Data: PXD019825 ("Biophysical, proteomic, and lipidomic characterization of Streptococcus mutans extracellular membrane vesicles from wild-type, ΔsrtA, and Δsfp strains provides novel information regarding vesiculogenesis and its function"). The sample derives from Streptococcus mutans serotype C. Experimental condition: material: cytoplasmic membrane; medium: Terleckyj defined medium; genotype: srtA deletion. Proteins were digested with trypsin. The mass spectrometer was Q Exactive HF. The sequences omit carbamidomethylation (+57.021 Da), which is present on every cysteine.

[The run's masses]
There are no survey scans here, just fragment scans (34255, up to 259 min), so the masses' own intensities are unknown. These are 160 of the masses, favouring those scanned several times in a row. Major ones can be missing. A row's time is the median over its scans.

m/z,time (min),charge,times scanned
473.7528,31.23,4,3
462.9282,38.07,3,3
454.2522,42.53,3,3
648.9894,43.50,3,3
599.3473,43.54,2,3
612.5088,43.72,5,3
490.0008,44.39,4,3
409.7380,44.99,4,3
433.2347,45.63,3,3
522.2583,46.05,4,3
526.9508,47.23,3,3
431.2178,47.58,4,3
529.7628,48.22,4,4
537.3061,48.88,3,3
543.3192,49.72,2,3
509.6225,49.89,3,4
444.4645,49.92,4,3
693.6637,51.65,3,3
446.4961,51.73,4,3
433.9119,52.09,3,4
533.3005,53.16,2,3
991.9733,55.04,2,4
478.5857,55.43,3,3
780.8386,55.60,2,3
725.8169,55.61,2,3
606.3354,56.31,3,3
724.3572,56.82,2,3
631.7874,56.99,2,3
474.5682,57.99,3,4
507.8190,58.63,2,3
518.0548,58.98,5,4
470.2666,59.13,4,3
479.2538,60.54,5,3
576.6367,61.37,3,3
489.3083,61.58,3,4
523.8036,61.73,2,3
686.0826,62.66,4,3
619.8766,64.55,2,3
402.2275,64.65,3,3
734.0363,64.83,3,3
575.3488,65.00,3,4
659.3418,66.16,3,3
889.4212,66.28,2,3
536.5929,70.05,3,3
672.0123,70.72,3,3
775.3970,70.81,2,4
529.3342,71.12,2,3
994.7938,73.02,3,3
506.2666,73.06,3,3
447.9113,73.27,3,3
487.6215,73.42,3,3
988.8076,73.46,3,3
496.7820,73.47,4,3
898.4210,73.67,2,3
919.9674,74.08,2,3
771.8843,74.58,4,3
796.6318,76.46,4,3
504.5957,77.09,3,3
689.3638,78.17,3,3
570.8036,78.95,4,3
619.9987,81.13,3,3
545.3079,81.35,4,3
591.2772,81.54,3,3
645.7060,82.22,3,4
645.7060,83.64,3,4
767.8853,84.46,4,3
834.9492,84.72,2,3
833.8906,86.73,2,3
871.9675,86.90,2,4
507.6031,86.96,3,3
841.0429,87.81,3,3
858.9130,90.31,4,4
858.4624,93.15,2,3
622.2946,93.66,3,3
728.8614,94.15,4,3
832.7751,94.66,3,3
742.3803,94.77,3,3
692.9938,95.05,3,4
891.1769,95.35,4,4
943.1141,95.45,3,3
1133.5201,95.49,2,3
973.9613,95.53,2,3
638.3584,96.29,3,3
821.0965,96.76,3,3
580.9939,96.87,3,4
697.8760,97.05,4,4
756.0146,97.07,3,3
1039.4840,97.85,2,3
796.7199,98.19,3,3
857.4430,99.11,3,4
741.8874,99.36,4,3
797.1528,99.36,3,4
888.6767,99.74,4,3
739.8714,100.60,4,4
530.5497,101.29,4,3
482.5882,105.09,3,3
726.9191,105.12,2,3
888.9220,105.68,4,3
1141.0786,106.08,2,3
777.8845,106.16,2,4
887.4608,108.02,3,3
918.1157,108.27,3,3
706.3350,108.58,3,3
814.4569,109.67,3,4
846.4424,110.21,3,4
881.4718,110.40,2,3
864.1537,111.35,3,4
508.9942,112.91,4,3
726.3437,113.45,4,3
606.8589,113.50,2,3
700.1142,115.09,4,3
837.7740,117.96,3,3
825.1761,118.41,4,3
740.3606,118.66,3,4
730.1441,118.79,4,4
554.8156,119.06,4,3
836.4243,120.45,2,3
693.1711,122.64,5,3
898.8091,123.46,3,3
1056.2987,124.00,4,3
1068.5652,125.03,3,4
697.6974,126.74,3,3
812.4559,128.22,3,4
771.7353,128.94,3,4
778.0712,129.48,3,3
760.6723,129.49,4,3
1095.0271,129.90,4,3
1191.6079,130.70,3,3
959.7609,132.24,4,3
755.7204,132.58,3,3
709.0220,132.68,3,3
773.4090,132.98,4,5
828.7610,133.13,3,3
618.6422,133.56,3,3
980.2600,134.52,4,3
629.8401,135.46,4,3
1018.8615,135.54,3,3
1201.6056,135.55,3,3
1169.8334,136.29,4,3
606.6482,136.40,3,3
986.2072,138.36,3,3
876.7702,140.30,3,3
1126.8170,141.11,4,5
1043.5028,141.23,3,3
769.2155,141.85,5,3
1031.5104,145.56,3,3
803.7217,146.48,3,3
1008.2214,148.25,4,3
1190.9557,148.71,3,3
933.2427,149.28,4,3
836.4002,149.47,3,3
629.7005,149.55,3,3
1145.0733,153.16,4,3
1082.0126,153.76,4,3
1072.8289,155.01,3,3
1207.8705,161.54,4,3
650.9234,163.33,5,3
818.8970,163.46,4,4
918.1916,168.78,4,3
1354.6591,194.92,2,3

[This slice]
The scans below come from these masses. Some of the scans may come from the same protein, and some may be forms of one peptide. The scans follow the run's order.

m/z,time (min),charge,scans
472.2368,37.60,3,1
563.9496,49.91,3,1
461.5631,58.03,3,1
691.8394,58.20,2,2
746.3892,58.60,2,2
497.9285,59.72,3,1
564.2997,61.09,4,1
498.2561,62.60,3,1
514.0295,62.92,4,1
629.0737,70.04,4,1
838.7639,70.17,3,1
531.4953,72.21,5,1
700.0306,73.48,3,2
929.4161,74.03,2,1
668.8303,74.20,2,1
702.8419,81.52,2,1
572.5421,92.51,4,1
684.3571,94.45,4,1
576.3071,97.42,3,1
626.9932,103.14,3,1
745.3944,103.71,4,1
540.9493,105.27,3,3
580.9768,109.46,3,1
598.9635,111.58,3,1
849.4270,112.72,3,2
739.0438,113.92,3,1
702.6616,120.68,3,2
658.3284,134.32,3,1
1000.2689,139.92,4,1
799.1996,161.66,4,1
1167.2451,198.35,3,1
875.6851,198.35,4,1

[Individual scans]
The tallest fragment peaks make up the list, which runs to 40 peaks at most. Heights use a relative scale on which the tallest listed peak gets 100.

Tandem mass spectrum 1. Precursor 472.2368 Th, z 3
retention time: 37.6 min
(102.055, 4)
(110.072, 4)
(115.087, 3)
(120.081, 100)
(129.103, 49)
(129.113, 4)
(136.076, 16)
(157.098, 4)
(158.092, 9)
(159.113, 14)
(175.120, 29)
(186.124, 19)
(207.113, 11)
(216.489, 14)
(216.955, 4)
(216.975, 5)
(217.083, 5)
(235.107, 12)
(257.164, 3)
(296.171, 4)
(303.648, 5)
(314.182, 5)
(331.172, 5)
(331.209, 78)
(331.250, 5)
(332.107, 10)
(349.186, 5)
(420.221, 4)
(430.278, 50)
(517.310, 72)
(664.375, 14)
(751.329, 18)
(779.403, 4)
What each peak is: 175.120 y1+, 331.209 y3+, 430.278 y4+, 517.310 y5+, 664.375 y6+, 779.403 y7+, 186.124 b2+, 349.186 b3+, 420.221 b4+, 751.329 b7+, 158.092 y1-NH3+, 257.164 y2-NH3+, 314.182 y3-NH3+, 331.172 b3-H2O+, 129.103 int VG-CO, 157.098 int VG, 207.113 int YA-CO, 217.083 int SE, 235.107 int YA, 332.107 int SED, 102.055 immonium E, 120.081 immonium F, 129.113 immonium R, 136.076 immonium Y
Potential peptides: {"GKYASEDFSVGVR": "very strong, 99%"}

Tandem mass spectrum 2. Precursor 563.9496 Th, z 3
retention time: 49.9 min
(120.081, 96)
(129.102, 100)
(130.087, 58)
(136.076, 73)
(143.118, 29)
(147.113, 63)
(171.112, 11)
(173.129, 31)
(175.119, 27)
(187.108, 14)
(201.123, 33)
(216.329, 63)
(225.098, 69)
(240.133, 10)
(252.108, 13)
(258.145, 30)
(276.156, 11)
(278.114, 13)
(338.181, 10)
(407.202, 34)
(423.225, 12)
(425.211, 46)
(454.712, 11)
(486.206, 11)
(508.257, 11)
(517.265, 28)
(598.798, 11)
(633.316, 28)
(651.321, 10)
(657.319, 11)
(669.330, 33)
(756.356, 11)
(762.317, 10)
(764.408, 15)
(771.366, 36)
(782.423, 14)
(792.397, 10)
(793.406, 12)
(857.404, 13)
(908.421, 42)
What each peak is: 147.113 y1+, 276.156 y2+, 423.225 y3+, 657.319 y5+, 771.366 y6+, 908.421 y7+, 454.712 y7++, 633.316 y10++, 225.098 b2+, 338.181 b3+, 425.211 b4+, 669.330 b6+, 782.423 b7+, 517.265 b9++, 598.798 b10++, 129.102 y1-H2O+, 130.087 y1-NH3+, 258.145 y2-H2O+, 407.202 b4-H2O+, 651.321 b6-H2O+, 764.408 b7-H2O+, 508.257 b9-H2O++, 173.129 int SI-CO, 201.123 int SI, 252.108 int HN, 278.114 int NY, 486.206 int HNYA, 120.081 immonium F, 136.076 immonium Y
Potential peptides: {"HSISPFIHNYAFEK": "very strong, 99%"}

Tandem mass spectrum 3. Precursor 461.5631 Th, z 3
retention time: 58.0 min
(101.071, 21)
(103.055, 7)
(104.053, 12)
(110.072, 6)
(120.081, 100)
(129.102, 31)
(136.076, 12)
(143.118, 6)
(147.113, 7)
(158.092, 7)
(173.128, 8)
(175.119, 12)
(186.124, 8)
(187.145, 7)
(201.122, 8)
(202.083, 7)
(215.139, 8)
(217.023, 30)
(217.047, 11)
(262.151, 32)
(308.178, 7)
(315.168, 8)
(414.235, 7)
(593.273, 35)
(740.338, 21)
What each peak is: 175.119 y1+, 262.151 y2+, 593.273 y5+, 740.338 y6+, 201.122 b2+, 315.168 b3+, 414.235 b4+, 158.092 y1-NH3+, 173.128 a2+, 202.083 int SN, 101.071 immonium Q, 104.053 immonium M, 120.081 immonium F
Potential peptides: {"LSNVTQFMAESR": "very strong, 99%"}

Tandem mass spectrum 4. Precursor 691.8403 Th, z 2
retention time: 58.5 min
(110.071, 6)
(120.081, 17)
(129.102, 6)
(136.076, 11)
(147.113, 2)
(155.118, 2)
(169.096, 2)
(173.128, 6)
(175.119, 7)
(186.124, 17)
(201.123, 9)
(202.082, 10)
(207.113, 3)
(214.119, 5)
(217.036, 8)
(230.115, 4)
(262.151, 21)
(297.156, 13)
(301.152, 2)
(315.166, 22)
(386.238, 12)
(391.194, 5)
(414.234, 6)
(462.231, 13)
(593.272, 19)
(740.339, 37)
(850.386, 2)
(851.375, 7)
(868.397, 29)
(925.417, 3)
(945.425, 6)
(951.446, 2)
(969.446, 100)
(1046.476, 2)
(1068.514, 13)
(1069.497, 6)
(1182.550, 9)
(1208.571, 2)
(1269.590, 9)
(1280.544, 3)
Same neutral mass as scan 3, at another charge and at about the same time. Recurring here: scan 3's b2+, b3+, b4+, y1+, y2+, y5+ and y6+.
What each peak is: 175.119 y1+, 262.151 y2+, 391.194 y3+, 462.231 y4+, 593.272 y5+, 740.339 y6+, 868.397 y7+, 969.446 y8+, 1068.514 y9+, 1182.550 y10+, 1269.590 y11+, 201.123 b2+, 315.166 b3+, 414.234 b4+, 1208.571 b11+, 850.386 y7-H2O+, 851.375 y7-NH3+, 297.156 b3-H2O+, 173.128 a2+, 386.238 a4+, 186.124 int NV-CO, 202.082 int SN, 214.119 int NV, 230.115 int TQ, 301.152 int SNV, 120.081 immonium F
Potential peptides: {"LSNVTQFMAESR": "very strong, 99%"}

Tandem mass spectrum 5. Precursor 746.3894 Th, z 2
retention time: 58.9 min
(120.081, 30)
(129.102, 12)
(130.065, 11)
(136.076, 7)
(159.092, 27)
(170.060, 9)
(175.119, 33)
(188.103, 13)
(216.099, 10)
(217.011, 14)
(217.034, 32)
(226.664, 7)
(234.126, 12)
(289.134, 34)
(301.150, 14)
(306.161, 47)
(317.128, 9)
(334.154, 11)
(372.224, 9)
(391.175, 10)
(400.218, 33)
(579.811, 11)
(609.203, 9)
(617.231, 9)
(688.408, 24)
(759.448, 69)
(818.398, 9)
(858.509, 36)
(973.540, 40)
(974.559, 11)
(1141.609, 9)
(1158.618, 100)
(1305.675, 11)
What each peak is: 175.119 y1+, 688.408 y6+, 759.448 y7+, 858.509 y8+, 973.540 y9+, 1158.618 y11+, 579.811 y11++, 1305.675 y12+, 334.154 b2+, 391.175 b3+, 1141.609 y11-NH3+, 617.231 b5-NH3+, 306.161 a2+, 120.081 immonium F, 159.092 immonium W
Potential peptides: {"WFGQDVASNAIKR": "very strong, 99%"}

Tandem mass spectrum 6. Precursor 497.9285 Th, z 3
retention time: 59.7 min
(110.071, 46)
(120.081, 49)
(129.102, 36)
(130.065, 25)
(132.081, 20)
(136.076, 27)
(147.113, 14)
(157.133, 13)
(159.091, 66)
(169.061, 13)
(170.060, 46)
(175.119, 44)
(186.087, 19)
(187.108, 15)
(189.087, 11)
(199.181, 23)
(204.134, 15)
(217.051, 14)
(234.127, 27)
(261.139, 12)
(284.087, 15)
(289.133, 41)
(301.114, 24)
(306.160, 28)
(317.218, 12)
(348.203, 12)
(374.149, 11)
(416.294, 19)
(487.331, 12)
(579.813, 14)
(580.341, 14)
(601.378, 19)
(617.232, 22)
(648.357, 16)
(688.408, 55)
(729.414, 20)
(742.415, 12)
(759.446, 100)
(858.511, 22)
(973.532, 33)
The same neutral mass as scan 5, at another charge. Shared peaks include that scan's y1+, y6+, y7+, y8+, y9+ and y11++.
What each peak is: 175.119 y1+, 416.294 y3+, 487.331 y4+, 601.378 y5+, 688.408 y6+, 759.446 y7+, 858.511 y8+, 973.532 y9+, 579.813 y11++, 742.415 y7-NH3+, 617.232 b5-NH3+, 306.160 a2+, 186.087 int GQ, 301.114 int GQD, 120.081 immonium F, 159.091 immonium W
Potential peptides: {"WFGQDVASNAIKR": "very strong, 99%"}

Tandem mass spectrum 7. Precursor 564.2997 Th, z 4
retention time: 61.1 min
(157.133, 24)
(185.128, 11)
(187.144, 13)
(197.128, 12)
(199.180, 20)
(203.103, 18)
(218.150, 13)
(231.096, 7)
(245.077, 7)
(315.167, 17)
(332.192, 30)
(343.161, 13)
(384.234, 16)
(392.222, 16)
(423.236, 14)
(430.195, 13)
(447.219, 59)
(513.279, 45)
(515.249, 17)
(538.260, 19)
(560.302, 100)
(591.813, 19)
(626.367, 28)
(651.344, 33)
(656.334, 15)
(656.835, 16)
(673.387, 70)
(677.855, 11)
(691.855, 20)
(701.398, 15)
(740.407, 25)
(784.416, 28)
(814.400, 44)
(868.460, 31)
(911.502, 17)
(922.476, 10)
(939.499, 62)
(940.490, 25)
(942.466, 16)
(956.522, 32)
What each peak is: 218.150 y2+, 332.192 y3+, 447.219 y4+, 560.302 y5+, 673.387 y6+, 384.234 b3+, 513.279 b4+, 626.367 b5+, 740.407 b6+, 868.460 b7+, 939.499 b8+, 591.813 b10++, 656.334 b11++, 691.855 b12++, 315.167 y3-NH3+, 430.195 y4-NH3+, 784.416 y7-NH3+, 392.222 y7-H2O++, 922.476 b8-NH3+, 911.502 a8+, 245.077 int DE, 343.161 int IDN, 656.835 b11++ iso1
Potential peptides: {"RQVELNQAKDEAAQIIDNAK": "very strong, 99%"}

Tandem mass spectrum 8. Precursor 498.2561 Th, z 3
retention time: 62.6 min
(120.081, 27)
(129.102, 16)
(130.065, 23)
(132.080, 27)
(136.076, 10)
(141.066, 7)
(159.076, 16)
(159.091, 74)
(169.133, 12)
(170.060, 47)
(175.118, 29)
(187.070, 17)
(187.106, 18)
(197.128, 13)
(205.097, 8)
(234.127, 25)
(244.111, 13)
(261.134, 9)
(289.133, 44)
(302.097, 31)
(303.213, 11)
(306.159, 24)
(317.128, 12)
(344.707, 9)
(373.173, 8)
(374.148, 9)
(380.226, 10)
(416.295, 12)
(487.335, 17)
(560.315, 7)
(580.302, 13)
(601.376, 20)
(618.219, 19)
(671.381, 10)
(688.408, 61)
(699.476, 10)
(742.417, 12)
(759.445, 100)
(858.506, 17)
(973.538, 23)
Against scan 5, this peptide measures about 0.98 Da heavier. Shared peaks include that scan's y1+, y6+, y7+, y8+ and y9+. Moved by the same mass, divided by the ion's charge: scan 5's y11++ to 580.302.
What each peak is: 175.118 y1+, 303.213 y2+, 416.295 y3+, 487.335 y4+, 601.376 y5+, 688.408 y6+, 344.707 y6++, 759.445 y7+, 380.226 y7++, 858.506 y8+, 973.538 y9+, 580.302 y11++, 671.381 y6-NH3+, 742.417 y7-NH3+, 618.219 b5-NH3+, 306.159 a2+, 141.066 int AS-H2O, 159.076 int AS, 187.070 int GQ[Deamidated], 205.097 int FG, 302.097 int GQ[Deamidated]D, 373.173 int DVAS, 120.081 immonium F, 159.091 immonium W
Potential peptides: {"WFGQ[Deamidated]DVASNAIKR": "strong, 95%"}

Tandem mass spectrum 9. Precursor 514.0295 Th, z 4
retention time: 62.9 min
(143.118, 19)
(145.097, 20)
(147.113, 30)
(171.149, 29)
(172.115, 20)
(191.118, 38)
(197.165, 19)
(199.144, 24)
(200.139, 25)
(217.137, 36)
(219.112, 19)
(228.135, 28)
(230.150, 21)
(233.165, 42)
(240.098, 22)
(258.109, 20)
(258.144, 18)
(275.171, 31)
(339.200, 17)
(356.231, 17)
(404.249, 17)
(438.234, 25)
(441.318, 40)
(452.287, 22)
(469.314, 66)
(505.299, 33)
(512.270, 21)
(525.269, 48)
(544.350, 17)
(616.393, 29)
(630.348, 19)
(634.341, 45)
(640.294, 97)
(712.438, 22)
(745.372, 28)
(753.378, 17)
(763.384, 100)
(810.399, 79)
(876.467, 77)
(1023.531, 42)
What each peak is: 147.113 y1+, 404.249 y3+, 505.299 y4+, 634.341 y5+, 763.384 y6+, 876.467 y7+, 1023.531 y8+, 512.270 y8++, 356.231 b3+, 469.314 b4+, 258.144 y2-H2O+, 745.372 y6-H2O+, 339.200 b3-NH3+, 452.287 b4-NH3+, 441.318 a4+, 191.118 int AF-CO, 200.139 int IN-CO, 219.112 int AF, 228.135 int IN, 230.150 int TK
Potential peptides: {"KINIFNQTAFLEETKEK": "very strong, 99%"}

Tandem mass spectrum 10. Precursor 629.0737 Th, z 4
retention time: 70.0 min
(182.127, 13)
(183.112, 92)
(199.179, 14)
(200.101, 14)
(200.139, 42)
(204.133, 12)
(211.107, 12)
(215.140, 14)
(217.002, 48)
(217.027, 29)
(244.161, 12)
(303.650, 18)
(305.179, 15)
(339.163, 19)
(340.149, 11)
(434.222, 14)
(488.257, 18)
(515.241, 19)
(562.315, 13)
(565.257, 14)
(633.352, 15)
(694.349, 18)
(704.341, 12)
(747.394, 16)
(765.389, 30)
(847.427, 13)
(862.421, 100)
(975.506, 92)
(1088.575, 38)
What each peak is: 204.133 y2+, 305.179 y3+, 434.222 y4+, 562.315 y5+, 633.352 y6+, 747.394 y7+, 862.421 y8+, 975.506 y9+, 488.257 y9++, 1088.575 y10+, 211.107 b2-NH3+, 339.163 b3-H2O+, 340.149 b3-NH3+, 694.349 b6-H2O+, 765.389 b7-H2O+, 704.341 b13-H2O++, 200.139 a2+, 200.101 int QA
Potential peptides: {"QVELNQAKDEAAQIIDNAKETGK": "strong, 90%"}

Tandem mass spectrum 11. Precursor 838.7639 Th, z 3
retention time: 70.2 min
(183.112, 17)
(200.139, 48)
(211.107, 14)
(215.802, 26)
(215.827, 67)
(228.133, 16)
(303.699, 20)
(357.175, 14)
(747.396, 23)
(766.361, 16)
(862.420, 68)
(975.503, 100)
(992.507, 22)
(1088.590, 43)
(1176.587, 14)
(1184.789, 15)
What each peak is: 747.396 y7+, 862.420 y8+, 975.503 y9+, 1088.590 y10+, 228.133 b2+, 357.175 b3+, 211.107 b2-NH3+, 200.139 a2+
Potential peptides: {"QVELNQAKDEAAQIIDNAKETGK at M+1": "moderate, 70%", "QVELN[Deamidated]QAKDEAAQIIDNAKETGK": "very weak, 15%"}
Deamidation and a 13C precursor both add about 1 Da.

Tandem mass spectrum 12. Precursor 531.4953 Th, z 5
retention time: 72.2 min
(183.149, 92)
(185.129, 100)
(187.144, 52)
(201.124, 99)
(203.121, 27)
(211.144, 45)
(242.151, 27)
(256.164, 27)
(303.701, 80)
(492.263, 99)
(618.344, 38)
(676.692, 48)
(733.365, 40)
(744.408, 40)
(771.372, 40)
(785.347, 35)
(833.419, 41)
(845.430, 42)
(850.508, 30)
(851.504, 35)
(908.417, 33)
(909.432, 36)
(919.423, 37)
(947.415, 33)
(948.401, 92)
What each peak is: 771.372 y6+, 908.417 y7+, 733.365 y12++, 845.430 y14++, 676.692 y17+++, 185.129 b2+, 256.164 b3+, 744.408 b21+++, 242.151 int AAV
Potential peptides: {"LAAVVATPIKHSISPFIHNYAFEK": "strong, 90%"}

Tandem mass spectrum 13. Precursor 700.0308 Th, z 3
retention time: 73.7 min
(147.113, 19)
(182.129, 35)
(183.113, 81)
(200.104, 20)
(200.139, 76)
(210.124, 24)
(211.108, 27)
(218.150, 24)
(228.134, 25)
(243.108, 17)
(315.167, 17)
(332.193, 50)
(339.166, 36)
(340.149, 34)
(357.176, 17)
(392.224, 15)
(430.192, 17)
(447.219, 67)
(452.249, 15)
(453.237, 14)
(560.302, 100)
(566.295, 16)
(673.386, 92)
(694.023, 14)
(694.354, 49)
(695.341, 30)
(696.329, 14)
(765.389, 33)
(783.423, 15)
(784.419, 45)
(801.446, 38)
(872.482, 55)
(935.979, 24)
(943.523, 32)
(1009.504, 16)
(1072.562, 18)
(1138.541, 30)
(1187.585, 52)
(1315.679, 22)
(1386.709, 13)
Against scan 7, this peptide measures about 156.10 Da lighter. Shared peaks include scan 7's y2+, y3+, y4+, y5+ and y6+. Moved by the same mass: that scan's b3+ to 228.134 (b2+ here), b4+ to 357.176 (b3+ here).
What each peak is: 147.113 y1+, 218.150 y2+, 332.193 y3+, 447.219 y4+, 560.302 y5+, 673.386 y6+, 801.446 y7+, 872.482 y8+, 943.523 y9+, 1072.562 y10+, 1187.585 y11+, 1315.679 y12+, 1386.709 y13+, 935.979 y17++, 228.134 b2+, 357.176 b3+, 315.167 y3-NH3+, 430.192 y4-NH3+, 784.419 y7-NH3+, 392.224 y7-H2O++, 210.124 b2-H2O+, 211.108 b2-NH3+, 339.166 b3-H2O+, 340.149 b3-NH3+, 452.249 b4-H2O+, 453.237 b4-NH3+, 566.295 b5-H2O+, 695.341 b6-NH3+, 765.389 b7-H2O+, 1138.541 b10-NH3+, 200.139 a2+, 694.023 parent-H2O+++, 694.354 parent-NH3+++, 200.104 int QA, 243.108 int NQ
Potential peptides: {"QVELNQAKDEAAQIIDNAK": "very strong, 99%"}

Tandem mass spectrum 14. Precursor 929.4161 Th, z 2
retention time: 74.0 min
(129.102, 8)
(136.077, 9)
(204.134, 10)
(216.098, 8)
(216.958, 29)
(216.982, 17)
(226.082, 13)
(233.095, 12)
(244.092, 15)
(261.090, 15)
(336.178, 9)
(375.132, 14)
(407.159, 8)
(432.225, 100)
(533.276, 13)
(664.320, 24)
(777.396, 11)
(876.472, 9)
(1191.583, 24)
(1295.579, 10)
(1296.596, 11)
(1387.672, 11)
What each peak is: 204.134 y2+, 432.225 y4+, 533.276 y5+, 664.320 y6+, 777.396 y7+, 876.472 y8+, 261.090 b2+, 375.132 b3+, 129.102 y1-H2O+, 233.095 a2+, 216.098 int EN-CO, 226.082 int EN-H2O, 244.092 int EN, 407.159 int NEY, 136.077 immonium Y
Potential peptides: {"MENEYNAEVIMTPMGK at M+1": "strong, 90%", "MENEYN[Deamidated]AEVIMTPMGK": "very weak, 5%"}
Deamidation and a 13C precursor both add about 1 Da.

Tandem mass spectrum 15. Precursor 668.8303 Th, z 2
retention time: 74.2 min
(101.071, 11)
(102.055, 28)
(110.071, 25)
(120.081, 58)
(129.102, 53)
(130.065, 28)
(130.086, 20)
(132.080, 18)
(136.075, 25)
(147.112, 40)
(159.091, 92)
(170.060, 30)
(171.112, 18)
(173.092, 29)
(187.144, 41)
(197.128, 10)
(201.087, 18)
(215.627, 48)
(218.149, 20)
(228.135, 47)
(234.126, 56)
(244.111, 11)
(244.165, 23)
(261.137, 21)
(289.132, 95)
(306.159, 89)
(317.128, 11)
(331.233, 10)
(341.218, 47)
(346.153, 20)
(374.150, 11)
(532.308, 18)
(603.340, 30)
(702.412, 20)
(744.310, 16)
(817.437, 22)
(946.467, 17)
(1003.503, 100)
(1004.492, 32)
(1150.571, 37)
Compared with scan 8, the neutral mass is about 156.10 Da lighter. Shifted by that mass: scan 8's y2+ to 147.112 (y1+ here), y4+ to 331.233 (y3+ here), y6+ to 532.308 (y5+ here), y7+ to 603.340 (y6+ here), y8+ to 702.412 (y7+ here).
What each peak is: 147.112 y1+, 331.233 y3+, 532.308 y5+, 603.340 y6+, 702.412 y7+, 817.437 y8+, 1003.503 y10+, 1150.571 y11+, 129.102 y1-H2O+, 130.086 y1-NH3+, 306.159 a2+, 171.112 int VA, 120.081 immonium F, 159.091 immonium W
Potential peptides: {"WFGQ[Deamidated]DVASNAIK": "very strong, 99%"}

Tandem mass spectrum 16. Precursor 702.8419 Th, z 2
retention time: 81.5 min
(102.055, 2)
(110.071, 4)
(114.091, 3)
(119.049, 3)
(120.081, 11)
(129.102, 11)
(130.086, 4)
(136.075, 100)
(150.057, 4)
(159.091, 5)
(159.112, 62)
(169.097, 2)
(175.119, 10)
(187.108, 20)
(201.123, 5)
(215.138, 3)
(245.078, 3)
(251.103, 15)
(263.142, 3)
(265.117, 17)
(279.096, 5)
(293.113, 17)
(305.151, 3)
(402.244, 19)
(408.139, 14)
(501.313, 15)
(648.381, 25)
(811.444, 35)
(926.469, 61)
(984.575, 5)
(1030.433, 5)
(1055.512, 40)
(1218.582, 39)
What each peak is: 175.119 y1+, 402.244 y3+, 501.313 y4+, 648.381 y5+, 811.444 y6+, 926.469 y7+, 1055.512 y8+, 1218.582 y9+, 187.108 b2+, 169.097 b2-H2O+, 159.112 a2+, 245.078 int ED, 251.103 int DY-CO, 265.117 int YE-CO, 279.096 int DY, 293.113 int YE, 408.139 int YED, 102.055 immonium E, 120.081 immonium F, 136.075 immonium Y
Potential peptides: {"SVYEDYFVNIR": "very strong, 99%"}

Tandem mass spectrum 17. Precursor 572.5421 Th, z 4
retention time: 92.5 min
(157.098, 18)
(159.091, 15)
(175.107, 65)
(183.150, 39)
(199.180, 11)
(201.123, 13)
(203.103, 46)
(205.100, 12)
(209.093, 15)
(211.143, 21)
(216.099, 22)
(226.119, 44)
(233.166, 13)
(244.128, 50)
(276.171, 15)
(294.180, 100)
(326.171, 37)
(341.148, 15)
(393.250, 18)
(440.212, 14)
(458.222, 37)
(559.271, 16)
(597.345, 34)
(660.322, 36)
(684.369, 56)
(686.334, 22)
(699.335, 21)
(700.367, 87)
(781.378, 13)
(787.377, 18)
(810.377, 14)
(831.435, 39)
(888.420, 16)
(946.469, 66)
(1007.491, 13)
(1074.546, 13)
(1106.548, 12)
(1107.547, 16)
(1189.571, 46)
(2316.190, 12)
What each peak is: 294.180 y2+, 393.250 y3+, 597.345 y5+, 684.369 y6+, 831.435 y7+, 946.469 y8+, 1074.546 y9+, 1189.571 y10+, 700.367 y12++, 203.103 b2+, 660.322 b6+, 888.420 b8+, 276.171 y2-H2O+, 175.107 a2+, 183.150 int PL-CO, 211.143 int PL, 244.128 int DK, 326.171 int IDP, 458.222 int DDKV
Potential peptides: {"TTDDKVIDPLDKDFSGFVFK": "very strong, 99%"}

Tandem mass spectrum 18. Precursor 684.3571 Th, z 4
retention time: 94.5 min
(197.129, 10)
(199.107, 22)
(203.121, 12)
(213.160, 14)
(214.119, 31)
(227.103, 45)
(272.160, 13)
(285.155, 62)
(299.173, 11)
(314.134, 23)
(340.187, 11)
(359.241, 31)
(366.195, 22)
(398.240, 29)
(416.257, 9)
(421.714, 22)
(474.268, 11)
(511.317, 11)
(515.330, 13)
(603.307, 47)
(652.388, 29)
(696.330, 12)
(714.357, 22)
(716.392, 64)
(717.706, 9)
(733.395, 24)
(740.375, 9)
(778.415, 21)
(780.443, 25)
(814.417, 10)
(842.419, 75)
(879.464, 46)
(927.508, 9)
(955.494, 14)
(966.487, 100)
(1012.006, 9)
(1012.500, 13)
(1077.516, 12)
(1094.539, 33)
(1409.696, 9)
What each peak is: no ion series assigned
Potential peptides: not identified

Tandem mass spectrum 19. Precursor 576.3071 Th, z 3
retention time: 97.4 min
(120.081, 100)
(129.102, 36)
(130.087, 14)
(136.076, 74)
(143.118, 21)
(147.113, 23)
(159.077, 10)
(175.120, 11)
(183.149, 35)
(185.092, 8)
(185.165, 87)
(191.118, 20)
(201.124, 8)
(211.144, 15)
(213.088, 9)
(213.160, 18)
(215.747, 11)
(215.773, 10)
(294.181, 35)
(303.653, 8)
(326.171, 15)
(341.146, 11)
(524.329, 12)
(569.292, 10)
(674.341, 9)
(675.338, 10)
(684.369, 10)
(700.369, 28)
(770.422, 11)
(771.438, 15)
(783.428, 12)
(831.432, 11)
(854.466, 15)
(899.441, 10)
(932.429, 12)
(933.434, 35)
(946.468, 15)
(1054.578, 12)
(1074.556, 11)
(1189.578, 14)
Against scan 17, the neutral mass is about 560.24 Da lighter. Recurring here: that scan's y2+, y6+, y7+, y8+, y9+, y10+ and y12++.
What each peak is: 147.113 y1+, 294.181 y2+, 684.369 y6+, 831.432 y7+, 946.468 y8+, 1074.556 y9+, 1189.578 y10+, 700.369 y12++, 213.160 b2+, 129.102 y1-H2O+, 130.087 y1-NH3+, 185.165 a2+, 183.149 int PL-CO, 185.092 int DP-CO, 211.144 int PL, 213.088 int DP, 326.171 int IDP, 569.292 int PLDKD, 120.081 immonium F
Potential peptides: {"VIDPLDKDFSGFVFK": "very strong, 99%"}

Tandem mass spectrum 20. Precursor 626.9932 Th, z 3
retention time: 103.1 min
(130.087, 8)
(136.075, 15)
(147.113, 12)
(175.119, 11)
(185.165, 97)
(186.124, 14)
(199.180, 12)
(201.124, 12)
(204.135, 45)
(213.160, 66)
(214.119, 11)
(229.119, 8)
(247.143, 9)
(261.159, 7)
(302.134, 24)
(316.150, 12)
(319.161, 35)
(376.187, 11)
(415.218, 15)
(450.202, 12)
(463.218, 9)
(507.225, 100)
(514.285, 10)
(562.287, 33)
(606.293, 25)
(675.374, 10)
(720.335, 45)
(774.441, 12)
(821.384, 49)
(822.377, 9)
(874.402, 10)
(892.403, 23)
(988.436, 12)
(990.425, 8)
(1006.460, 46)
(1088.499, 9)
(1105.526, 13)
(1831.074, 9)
What each peak is: 147.113 y1+, 204.135 y2+, 319.161 y3+, 450.202 y4+, 507.225 y5+, 606.293 y6+, 720.335 y7+, 821.384 y8+, 1006.460 y10+, 1105.526 y11+, 213.160 b2+, 514.285 b5+, 774.441 b7+, 130.087 y1-NH3+, 186.124 y2-H2O+, 302.134 y3-NH3+, 874.402 y9-H2O+, 1088.499 y11-NH3+, 185.165 a2+, 201.124 int DL-CO, 214.119 int VN, 229.119 int DL, 247.143 int FV, 261.159 int LF, 316.150 int SDL, 376.187 int DLF, 415.218 int LVSD, 463.218 int SDLF
Potential peptides: {"VLVSDLFVNATNVGMDGK": "very strong, 99%"}

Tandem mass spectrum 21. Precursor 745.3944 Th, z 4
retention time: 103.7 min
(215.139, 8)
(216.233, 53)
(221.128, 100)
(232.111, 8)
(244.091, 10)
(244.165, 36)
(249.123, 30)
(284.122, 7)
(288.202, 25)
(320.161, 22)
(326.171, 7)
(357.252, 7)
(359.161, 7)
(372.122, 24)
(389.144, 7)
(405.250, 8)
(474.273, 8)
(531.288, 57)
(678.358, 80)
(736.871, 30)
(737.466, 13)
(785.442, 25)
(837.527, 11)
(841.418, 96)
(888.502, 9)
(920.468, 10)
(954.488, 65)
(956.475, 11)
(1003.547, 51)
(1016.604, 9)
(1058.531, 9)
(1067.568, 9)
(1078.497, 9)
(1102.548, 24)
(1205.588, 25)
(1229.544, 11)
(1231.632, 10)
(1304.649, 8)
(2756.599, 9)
What each peak is: 288.202 y2+, 474.273 y4+, 531.288 y5+, 678.358 y6+, 841.418 y7+, 954.488 y8+, 1067.568 y9+, 249.123 b2+, 320.161 b3+, 221.128 a2+, 215.139 int TI, 244.091 int DAG, 284.122 int PDA
Potential peptides: {"TFAIISHPDAGKTTITEQLLYFGGEIR": "strong, 90%"}

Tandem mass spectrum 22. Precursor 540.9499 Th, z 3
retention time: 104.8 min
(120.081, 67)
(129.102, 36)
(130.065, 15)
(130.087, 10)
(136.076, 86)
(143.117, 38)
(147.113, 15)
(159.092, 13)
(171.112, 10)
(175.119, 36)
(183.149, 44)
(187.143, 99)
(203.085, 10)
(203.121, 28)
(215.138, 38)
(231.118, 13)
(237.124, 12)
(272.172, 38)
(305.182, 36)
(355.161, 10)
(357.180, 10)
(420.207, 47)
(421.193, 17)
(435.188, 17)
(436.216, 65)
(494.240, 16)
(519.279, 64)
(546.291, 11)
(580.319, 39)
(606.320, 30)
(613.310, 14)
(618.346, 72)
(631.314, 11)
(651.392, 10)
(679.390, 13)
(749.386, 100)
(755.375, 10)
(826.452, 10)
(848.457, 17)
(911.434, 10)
What each peak is: 147.113 y1+, 305.182 y3+, 420.207 y4+, 519.279 y5+, 618.346 y6+, 749.386 y7+, 848.457 y8+, 215.138 b2+, 631.314 b6+, 129.102 y1-H2O+, 130.087 y1-NH3+, 755.375 b8-H2O+, 187.143 a2+, 143.117 int AV-CO, 171.112 int AV, 203.085 int MA, 203.121 int VM-CO, 231.118 int VM, 357.180 int AVDA
Potential peptides: {"TLMAVDAAVMVVDSAK": "very strong, 99%"}

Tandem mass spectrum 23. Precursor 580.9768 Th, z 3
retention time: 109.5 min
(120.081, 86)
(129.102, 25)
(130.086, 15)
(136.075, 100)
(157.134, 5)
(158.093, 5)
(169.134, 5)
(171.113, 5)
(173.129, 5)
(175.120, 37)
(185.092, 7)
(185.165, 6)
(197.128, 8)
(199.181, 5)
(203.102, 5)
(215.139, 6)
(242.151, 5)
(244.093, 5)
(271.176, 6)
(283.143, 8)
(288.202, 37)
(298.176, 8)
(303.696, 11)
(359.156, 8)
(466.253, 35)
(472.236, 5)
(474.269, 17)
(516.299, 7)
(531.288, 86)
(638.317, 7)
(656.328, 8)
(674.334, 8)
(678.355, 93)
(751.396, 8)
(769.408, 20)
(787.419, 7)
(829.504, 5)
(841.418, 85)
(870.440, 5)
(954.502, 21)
Compared with scan 21, the neutral mass is about 1237.64 Da lighter. Shared peaks include scan 21's y2+, y4+, y5+, y6+, y7+ and y8+.
What each peak is: 175.120 y1+, 288.202 y2+, 474.269 y4+, 531.288 y5+, 678.355 y6+, 841.418 y7+, 954.502 y8+, 203.102 b2+, 674.334 b6+, 787.419 b7+, 158.093 y1-NH3+, 271.176 y2-NH3+, 185.092 b2-H2O+, 298.176 b3-H2O+, 656.328 b6-H2O+, 769.408 b7-H2O+, 197.128 int TI-H2O, 215.139 int TI, 242.151 int QL, 244.093 int GGE, 359.156 int TEQ, 472.236 int ITEQ, 120.081 immonium F, 136.075 immonium Y
Potential peptides: {"TTITEQLLYFGGEIR": "very strong, 99%"}

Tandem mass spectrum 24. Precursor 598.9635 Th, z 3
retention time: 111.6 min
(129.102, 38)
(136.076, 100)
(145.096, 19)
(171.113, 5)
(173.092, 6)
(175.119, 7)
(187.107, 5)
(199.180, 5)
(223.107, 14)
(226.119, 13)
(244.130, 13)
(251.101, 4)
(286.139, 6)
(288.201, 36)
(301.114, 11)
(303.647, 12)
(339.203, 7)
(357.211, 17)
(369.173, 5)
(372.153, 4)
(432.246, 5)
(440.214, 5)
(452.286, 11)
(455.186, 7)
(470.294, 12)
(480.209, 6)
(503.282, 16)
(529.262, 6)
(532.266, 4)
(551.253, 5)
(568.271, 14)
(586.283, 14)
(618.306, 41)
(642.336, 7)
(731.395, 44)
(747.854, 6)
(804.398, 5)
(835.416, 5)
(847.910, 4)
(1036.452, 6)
What each peak is: 503.282 y5+, 618.306 y6+, 731.395 y7+, 173.092 b2+, 586.283 b6+, 455.186 b5-H2O+, 568.271 b6-H2O+, 145.096 a2+, 171.113 int LG, 223.107 int SY-CO, 244.130 int DK, 251.101 int SY, 286.139 int GDL, 301.114 int QGD, 357.211 int LDK, 372.153 int AQGD, 470.294 int LDKL, 136.076 immonium Y
Potential peptides: {"TAQGDLIDSYLDKLGDA": "strong, 90%"}

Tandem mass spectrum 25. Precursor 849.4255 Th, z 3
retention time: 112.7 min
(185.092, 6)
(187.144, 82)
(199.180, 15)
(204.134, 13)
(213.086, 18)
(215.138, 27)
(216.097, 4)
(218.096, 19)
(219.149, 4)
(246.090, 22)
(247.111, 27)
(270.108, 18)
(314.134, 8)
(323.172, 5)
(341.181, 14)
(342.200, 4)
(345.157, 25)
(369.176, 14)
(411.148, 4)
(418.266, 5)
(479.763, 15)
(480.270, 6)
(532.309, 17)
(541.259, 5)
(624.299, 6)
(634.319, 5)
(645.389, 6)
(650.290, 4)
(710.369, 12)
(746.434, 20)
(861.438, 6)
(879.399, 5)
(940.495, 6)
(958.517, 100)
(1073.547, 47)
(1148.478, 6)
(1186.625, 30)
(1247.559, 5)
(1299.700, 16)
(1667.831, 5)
What each peak is: 204.134 y2+, 418.266 y4+, 532.309 y5+, 645.389 y6+, 746.434 y7+, 958.517 y9+, 479.763 y9++, 1073.547 y10+, 1186.625 y11+, 1299.700 y12+, 246.090 b2+, 345.157 b3+, 650.290 b6+, 879.399 b8+, 1247.559 b12+, 940.495 y9-H2O+, 218.096 a2+, 185.092 int PD-CO, 187.144 int TL-CO, 213.086 int PD, 215.138 int TL, 216.097 int NT, 270.108 int PDG, 314.134 int PDT, 342.200 int LID, 369.176 int PDGV, 541.259 int PDTLN
Potential peptides: {"NMVGTFTQPDGVLIDPDTLNTLGK": "strong, 90%"}

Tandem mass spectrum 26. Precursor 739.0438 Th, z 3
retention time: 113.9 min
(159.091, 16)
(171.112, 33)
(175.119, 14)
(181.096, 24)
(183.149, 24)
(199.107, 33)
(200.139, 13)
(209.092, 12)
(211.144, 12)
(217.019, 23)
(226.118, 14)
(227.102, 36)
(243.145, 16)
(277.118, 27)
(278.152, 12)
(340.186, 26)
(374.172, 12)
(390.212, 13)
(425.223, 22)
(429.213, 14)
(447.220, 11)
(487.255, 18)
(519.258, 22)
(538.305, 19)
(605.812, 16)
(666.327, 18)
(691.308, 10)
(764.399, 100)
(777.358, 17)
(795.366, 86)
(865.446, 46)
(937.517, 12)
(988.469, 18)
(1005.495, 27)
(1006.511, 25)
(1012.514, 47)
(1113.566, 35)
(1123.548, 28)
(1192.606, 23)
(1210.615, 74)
What each peak is: 278.152 y2+, 425.223 y3+, 538.305 y4+, 764.399 y6+, 865.446 y7+, 1012.514 y8+, 1113.566 y9+, 1210.615 y10+, 605.812 y10++, 243.145 b2+, 390.212 b3+, 519.258 b4+, 666.327 b5+, 795.366 b6+, 1005.495 b8+, 1192.606 y10-H2O+, 226.118 b2-NH3+, 777.358 b6-H2O+, 988.469 b8-NH3+, 171.112 int PT-CO, 181.096 int PT-H2O, 183.149 int PL-CO, 199.107 int PT, 209.092 int EP-H2O, 211.144 int PL, 227.102 int EP, 277.118 int FE, 340.186 int EPL, 374.172 int FEP, 447.220 int PTFT, 487.255 int FEPL
Potential peptides: {"NKFEFEPLPTFTPELFMK": "very strong, 99%"}

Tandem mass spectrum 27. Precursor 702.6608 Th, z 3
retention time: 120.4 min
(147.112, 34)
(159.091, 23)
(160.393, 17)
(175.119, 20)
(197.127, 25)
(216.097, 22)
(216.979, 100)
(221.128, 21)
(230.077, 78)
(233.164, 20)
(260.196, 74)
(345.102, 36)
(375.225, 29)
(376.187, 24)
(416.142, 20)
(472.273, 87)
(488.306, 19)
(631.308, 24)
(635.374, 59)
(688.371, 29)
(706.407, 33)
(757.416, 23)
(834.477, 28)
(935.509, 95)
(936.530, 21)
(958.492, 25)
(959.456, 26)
What each peak is: 147.112 y1+, 260.196 y2+, 375.225 y3+, 488.306 y4+, 635.374 y5+, 706.407 y6+, 834.477 y7+, 935.509 y8+, 230.077 b2+, 345.102 b3+, 416.142 b4+, 216.097 int SQ, 376.187 int FID
Potential peptides: {"DNDASQYETFTQAFIDLK": "very strong, 99%"}

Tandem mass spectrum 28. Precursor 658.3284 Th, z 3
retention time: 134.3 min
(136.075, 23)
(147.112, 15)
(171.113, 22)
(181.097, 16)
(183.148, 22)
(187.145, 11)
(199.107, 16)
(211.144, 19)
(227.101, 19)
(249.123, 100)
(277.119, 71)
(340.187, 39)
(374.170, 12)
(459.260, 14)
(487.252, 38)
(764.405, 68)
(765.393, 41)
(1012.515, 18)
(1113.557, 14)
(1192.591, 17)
Against scan 26, the neutral mass is about 242.15 Da lighter. The peaks in common include scan 26's y6+, y8+ and y9+. Shifted by that mass: scan 26's b4+ to 277.119 (b2+ here).
What each peak is: 147.112 y1+, 764.405 y6+, 1012.515 y8+, 1113.557 y9+, 277.119 b2+, 1192.591 y10-H2O+, 249.123 a2+, 171.113 int PT-CO, 181.097 int PT-H2O, 183.148 int PL-CO, 199.107 int PT, 211.144 int PL, 227.101 int EP, 340.187 int EPL, 374.170 int FEP, 459.260 int LPTF, 487.252 int FEPL
Potential peptides: {"FEFEPLPTFTPELFMK": "strong, 90%"}

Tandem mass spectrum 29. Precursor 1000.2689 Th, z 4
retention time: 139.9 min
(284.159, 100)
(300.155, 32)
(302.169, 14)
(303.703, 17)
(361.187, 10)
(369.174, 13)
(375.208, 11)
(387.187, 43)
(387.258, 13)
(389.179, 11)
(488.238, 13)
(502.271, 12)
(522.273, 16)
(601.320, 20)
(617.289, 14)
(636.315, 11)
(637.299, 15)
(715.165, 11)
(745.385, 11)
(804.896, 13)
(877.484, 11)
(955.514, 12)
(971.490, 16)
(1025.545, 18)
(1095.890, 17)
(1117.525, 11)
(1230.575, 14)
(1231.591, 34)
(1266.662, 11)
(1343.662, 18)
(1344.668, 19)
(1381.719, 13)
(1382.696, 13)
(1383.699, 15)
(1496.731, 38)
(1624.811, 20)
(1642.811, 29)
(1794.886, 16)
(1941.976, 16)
What each peak is: no ion series assigned
Potential peptides: unidentified

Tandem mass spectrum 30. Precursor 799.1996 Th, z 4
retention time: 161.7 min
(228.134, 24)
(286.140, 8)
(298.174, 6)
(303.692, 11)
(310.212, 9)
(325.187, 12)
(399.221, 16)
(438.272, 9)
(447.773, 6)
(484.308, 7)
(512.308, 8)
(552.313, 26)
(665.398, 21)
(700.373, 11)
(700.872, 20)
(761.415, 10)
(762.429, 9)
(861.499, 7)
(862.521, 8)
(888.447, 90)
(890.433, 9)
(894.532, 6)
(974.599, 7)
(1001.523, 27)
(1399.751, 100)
What each peak is: 888.447 y7+, 1001.523 y8+, 1399.751 y12+, 700.373 y12++, 228.134 b2+, 325.187 b3+, 552.313 b6+, 665.398 b7+, 974.599 b10+, 286.140 int PST, 298.174 int IPS, 310.212 int VIP, 399.221 int TIPS, 438.272 int PAGVI, 512.308 int PSTIL
Potential peptides: {"INPAGVIPVIFASSITTIPSTILPFFQHGR": "strong, 90%"}

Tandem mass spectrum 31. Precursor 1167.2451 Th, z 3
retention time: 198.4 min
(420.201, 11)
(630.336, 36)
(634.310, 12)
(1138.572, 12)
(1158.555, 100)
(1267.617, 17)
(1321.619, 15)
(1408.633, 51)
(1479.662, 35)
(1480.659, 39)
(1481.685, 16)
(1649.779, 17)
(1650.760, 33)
What each peak is: 420.201 y4+, 630.336 y6+, 1158.555 y10+, 1321.619 y11+, 1408.633 y12+, 1479.662 y13+, 1649.779 y15+, 1138.572 b10+, 1267.617 b11+, 634.310 b11++, 1480.659 y13+ iso1
Potential peptides: {"DGREPLDLLEELEEVLGIASYPMNWPIGMGR": "strong, 90%"}

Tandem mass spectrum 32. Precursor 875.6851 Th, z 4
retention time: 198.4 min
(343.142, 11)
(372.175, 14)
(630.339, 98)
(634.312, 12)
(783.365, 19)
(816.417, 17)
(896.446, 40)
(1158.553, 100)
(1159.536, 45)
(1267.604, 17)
Same neutral mass as scan 31, at another charge and at about the same time. The peaks in common include scan 31's b11+, b11++, y6+ and y10+.
What each peak is: 630.339 y6+, 816.417 y7+, 1158.553 y10+, 783.365 b7+, 896.446 b8+, 1267.604 b11+, 634.312 b11++, 343.142 int PMN, 372.175 int LEE
Potential peptides: {"DGREPLDLLEELEEVLGIASYPMNWPIGMGR": "weak, 60%"}

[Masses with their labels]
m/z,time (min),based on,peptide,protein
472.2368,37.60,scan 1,GKYASEDFSVGVR,"ABC transporter, glutamine binding protein (Q8DTY4)"
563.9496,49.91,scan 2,HSISPFIHNYAFEK,aroE
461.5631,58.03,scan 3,LSNVTQFMAESR,prfC
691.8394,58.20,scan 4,LSNVTQFMAESR,prfC
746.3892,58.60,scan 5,WFGQDVASNAIKR,"ABC transporter, glutamine binding protein (Q8DTY4)"
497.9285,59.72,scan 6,WFGQDVASNAIKR,"ABC transporter, glutamine binding protein (Q8DTY4)"
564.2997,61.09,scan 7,RQVELNQAKDEAAQIIDNAK,atpF
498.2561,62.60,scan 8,WFGQ[Deamidated]DVASNAIKR,"ABC transporter, glutamine binding protein (Q8DTY4)"
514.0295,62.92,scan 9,KINIFNQTAFLEETKEK,aroE
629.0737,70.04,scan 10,QVELNQAKDEAAQIIDNAKETGK,atpF
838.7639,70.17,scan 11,QVELNQAKDEAAQIIDNAKETGK at M+1 (uncertain),atpF
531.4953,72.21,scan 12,LAAVVATPIKHSISPFIHNYAFEK,aroE
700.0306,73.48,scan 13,QVELNQAKDEAAQIIDNAK,atpF
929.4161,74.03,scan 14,MENEYNAEVIMTPMGK at M+1,prfC
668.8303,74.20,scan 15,WFGQ[Deamidated]DVASNAIK,"ABC transporter, glutamine binding protein (Q8DTY4)"
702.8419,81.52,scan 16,SVYEDYFVNIR,secY
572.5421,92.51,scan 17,TTDDKVIDPLDKDFSGFVFK,prfC
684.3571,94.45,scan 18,no label,-
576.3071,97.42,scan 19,VIDPLDKDFSGFVFK,prfC
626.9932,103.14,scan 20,VLVSDLFVNATNVGMDGK,aroE
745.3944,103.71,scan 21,TFAIISHPDAGKTTITEQLLYFGGEIR,prfC
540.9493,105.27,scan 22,TLMAVDAAVMVVDSAK,prfC
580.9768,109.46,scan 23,TTITEQLLYFGGEIR,prfC
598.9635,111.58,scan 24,TAQGDLIDSYLDKLGDA,atpF
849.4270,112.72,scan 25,NMVGTFTQPDGVLIDPDTLNTLGK,aroB
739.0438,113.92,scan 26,NKFEFEPLPTFTPELFMK,prfC
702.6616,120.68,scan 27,DNDASQYETFTQAFIDLK,"ABC transporter, glutamine binding protein (Q8DTY4)"
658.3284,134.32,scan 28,FEFEPLPTFTPELFMK,prfC
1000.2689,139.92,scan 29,no label,-
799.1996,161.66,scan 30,INPAGVIPVIFASSITTIPSTILPFFQHGR,secY
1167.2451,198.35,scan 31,DGREPLDLLEELEEVLGIASYPMNWPIGMGR,prfC
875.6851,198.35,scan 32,DGREPLDLLEELEEVLGIASYPMNWPIGMGR (uncertain),"prfC, if the peptide is right"

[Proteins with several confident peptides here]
- Scans 1, 5, 6, 8, 15 and 27: 4 peptides of ABC transporter, glutamine binding protein (SMU_1177c, Q8DTY4). These scans cover residues 174-191, 223-235 and 265-277 of its 277 residues.
- Scans 2, 9, 12 and 20: 4 peptides of Shikimate dehydrogenase (NADP(+)) (aroE, Q8DUW3). These scans cover residues 9-32, 151-167 and 194-211 of its 289 residues.
- Scans 3, 4, 14, 17, 19, 21, 22, 23, 26, 28 and 31: 10 peptides of Peptide chain release factor 3 (prfC, Q8DV91). These scans cover residues 12-38, 99-114, 144-174, 272-291, 331-342, 373-390 and 443-458 of its 514 residues. Scan 32 may belong here too.
- Scans 7, 10, 11, 13 and 24: 4 peptides of ATP synthase subunit b (atpF, P95785). These scans cover residues 67-90 and 149-165 of its 165 residues.
- Scans 16 and 30: 2 peptides of Protein translocase subunit SecY (secY, A0AAX1K0Z6). These scans cover residues 198-208 and 264-293 of its 434 residues.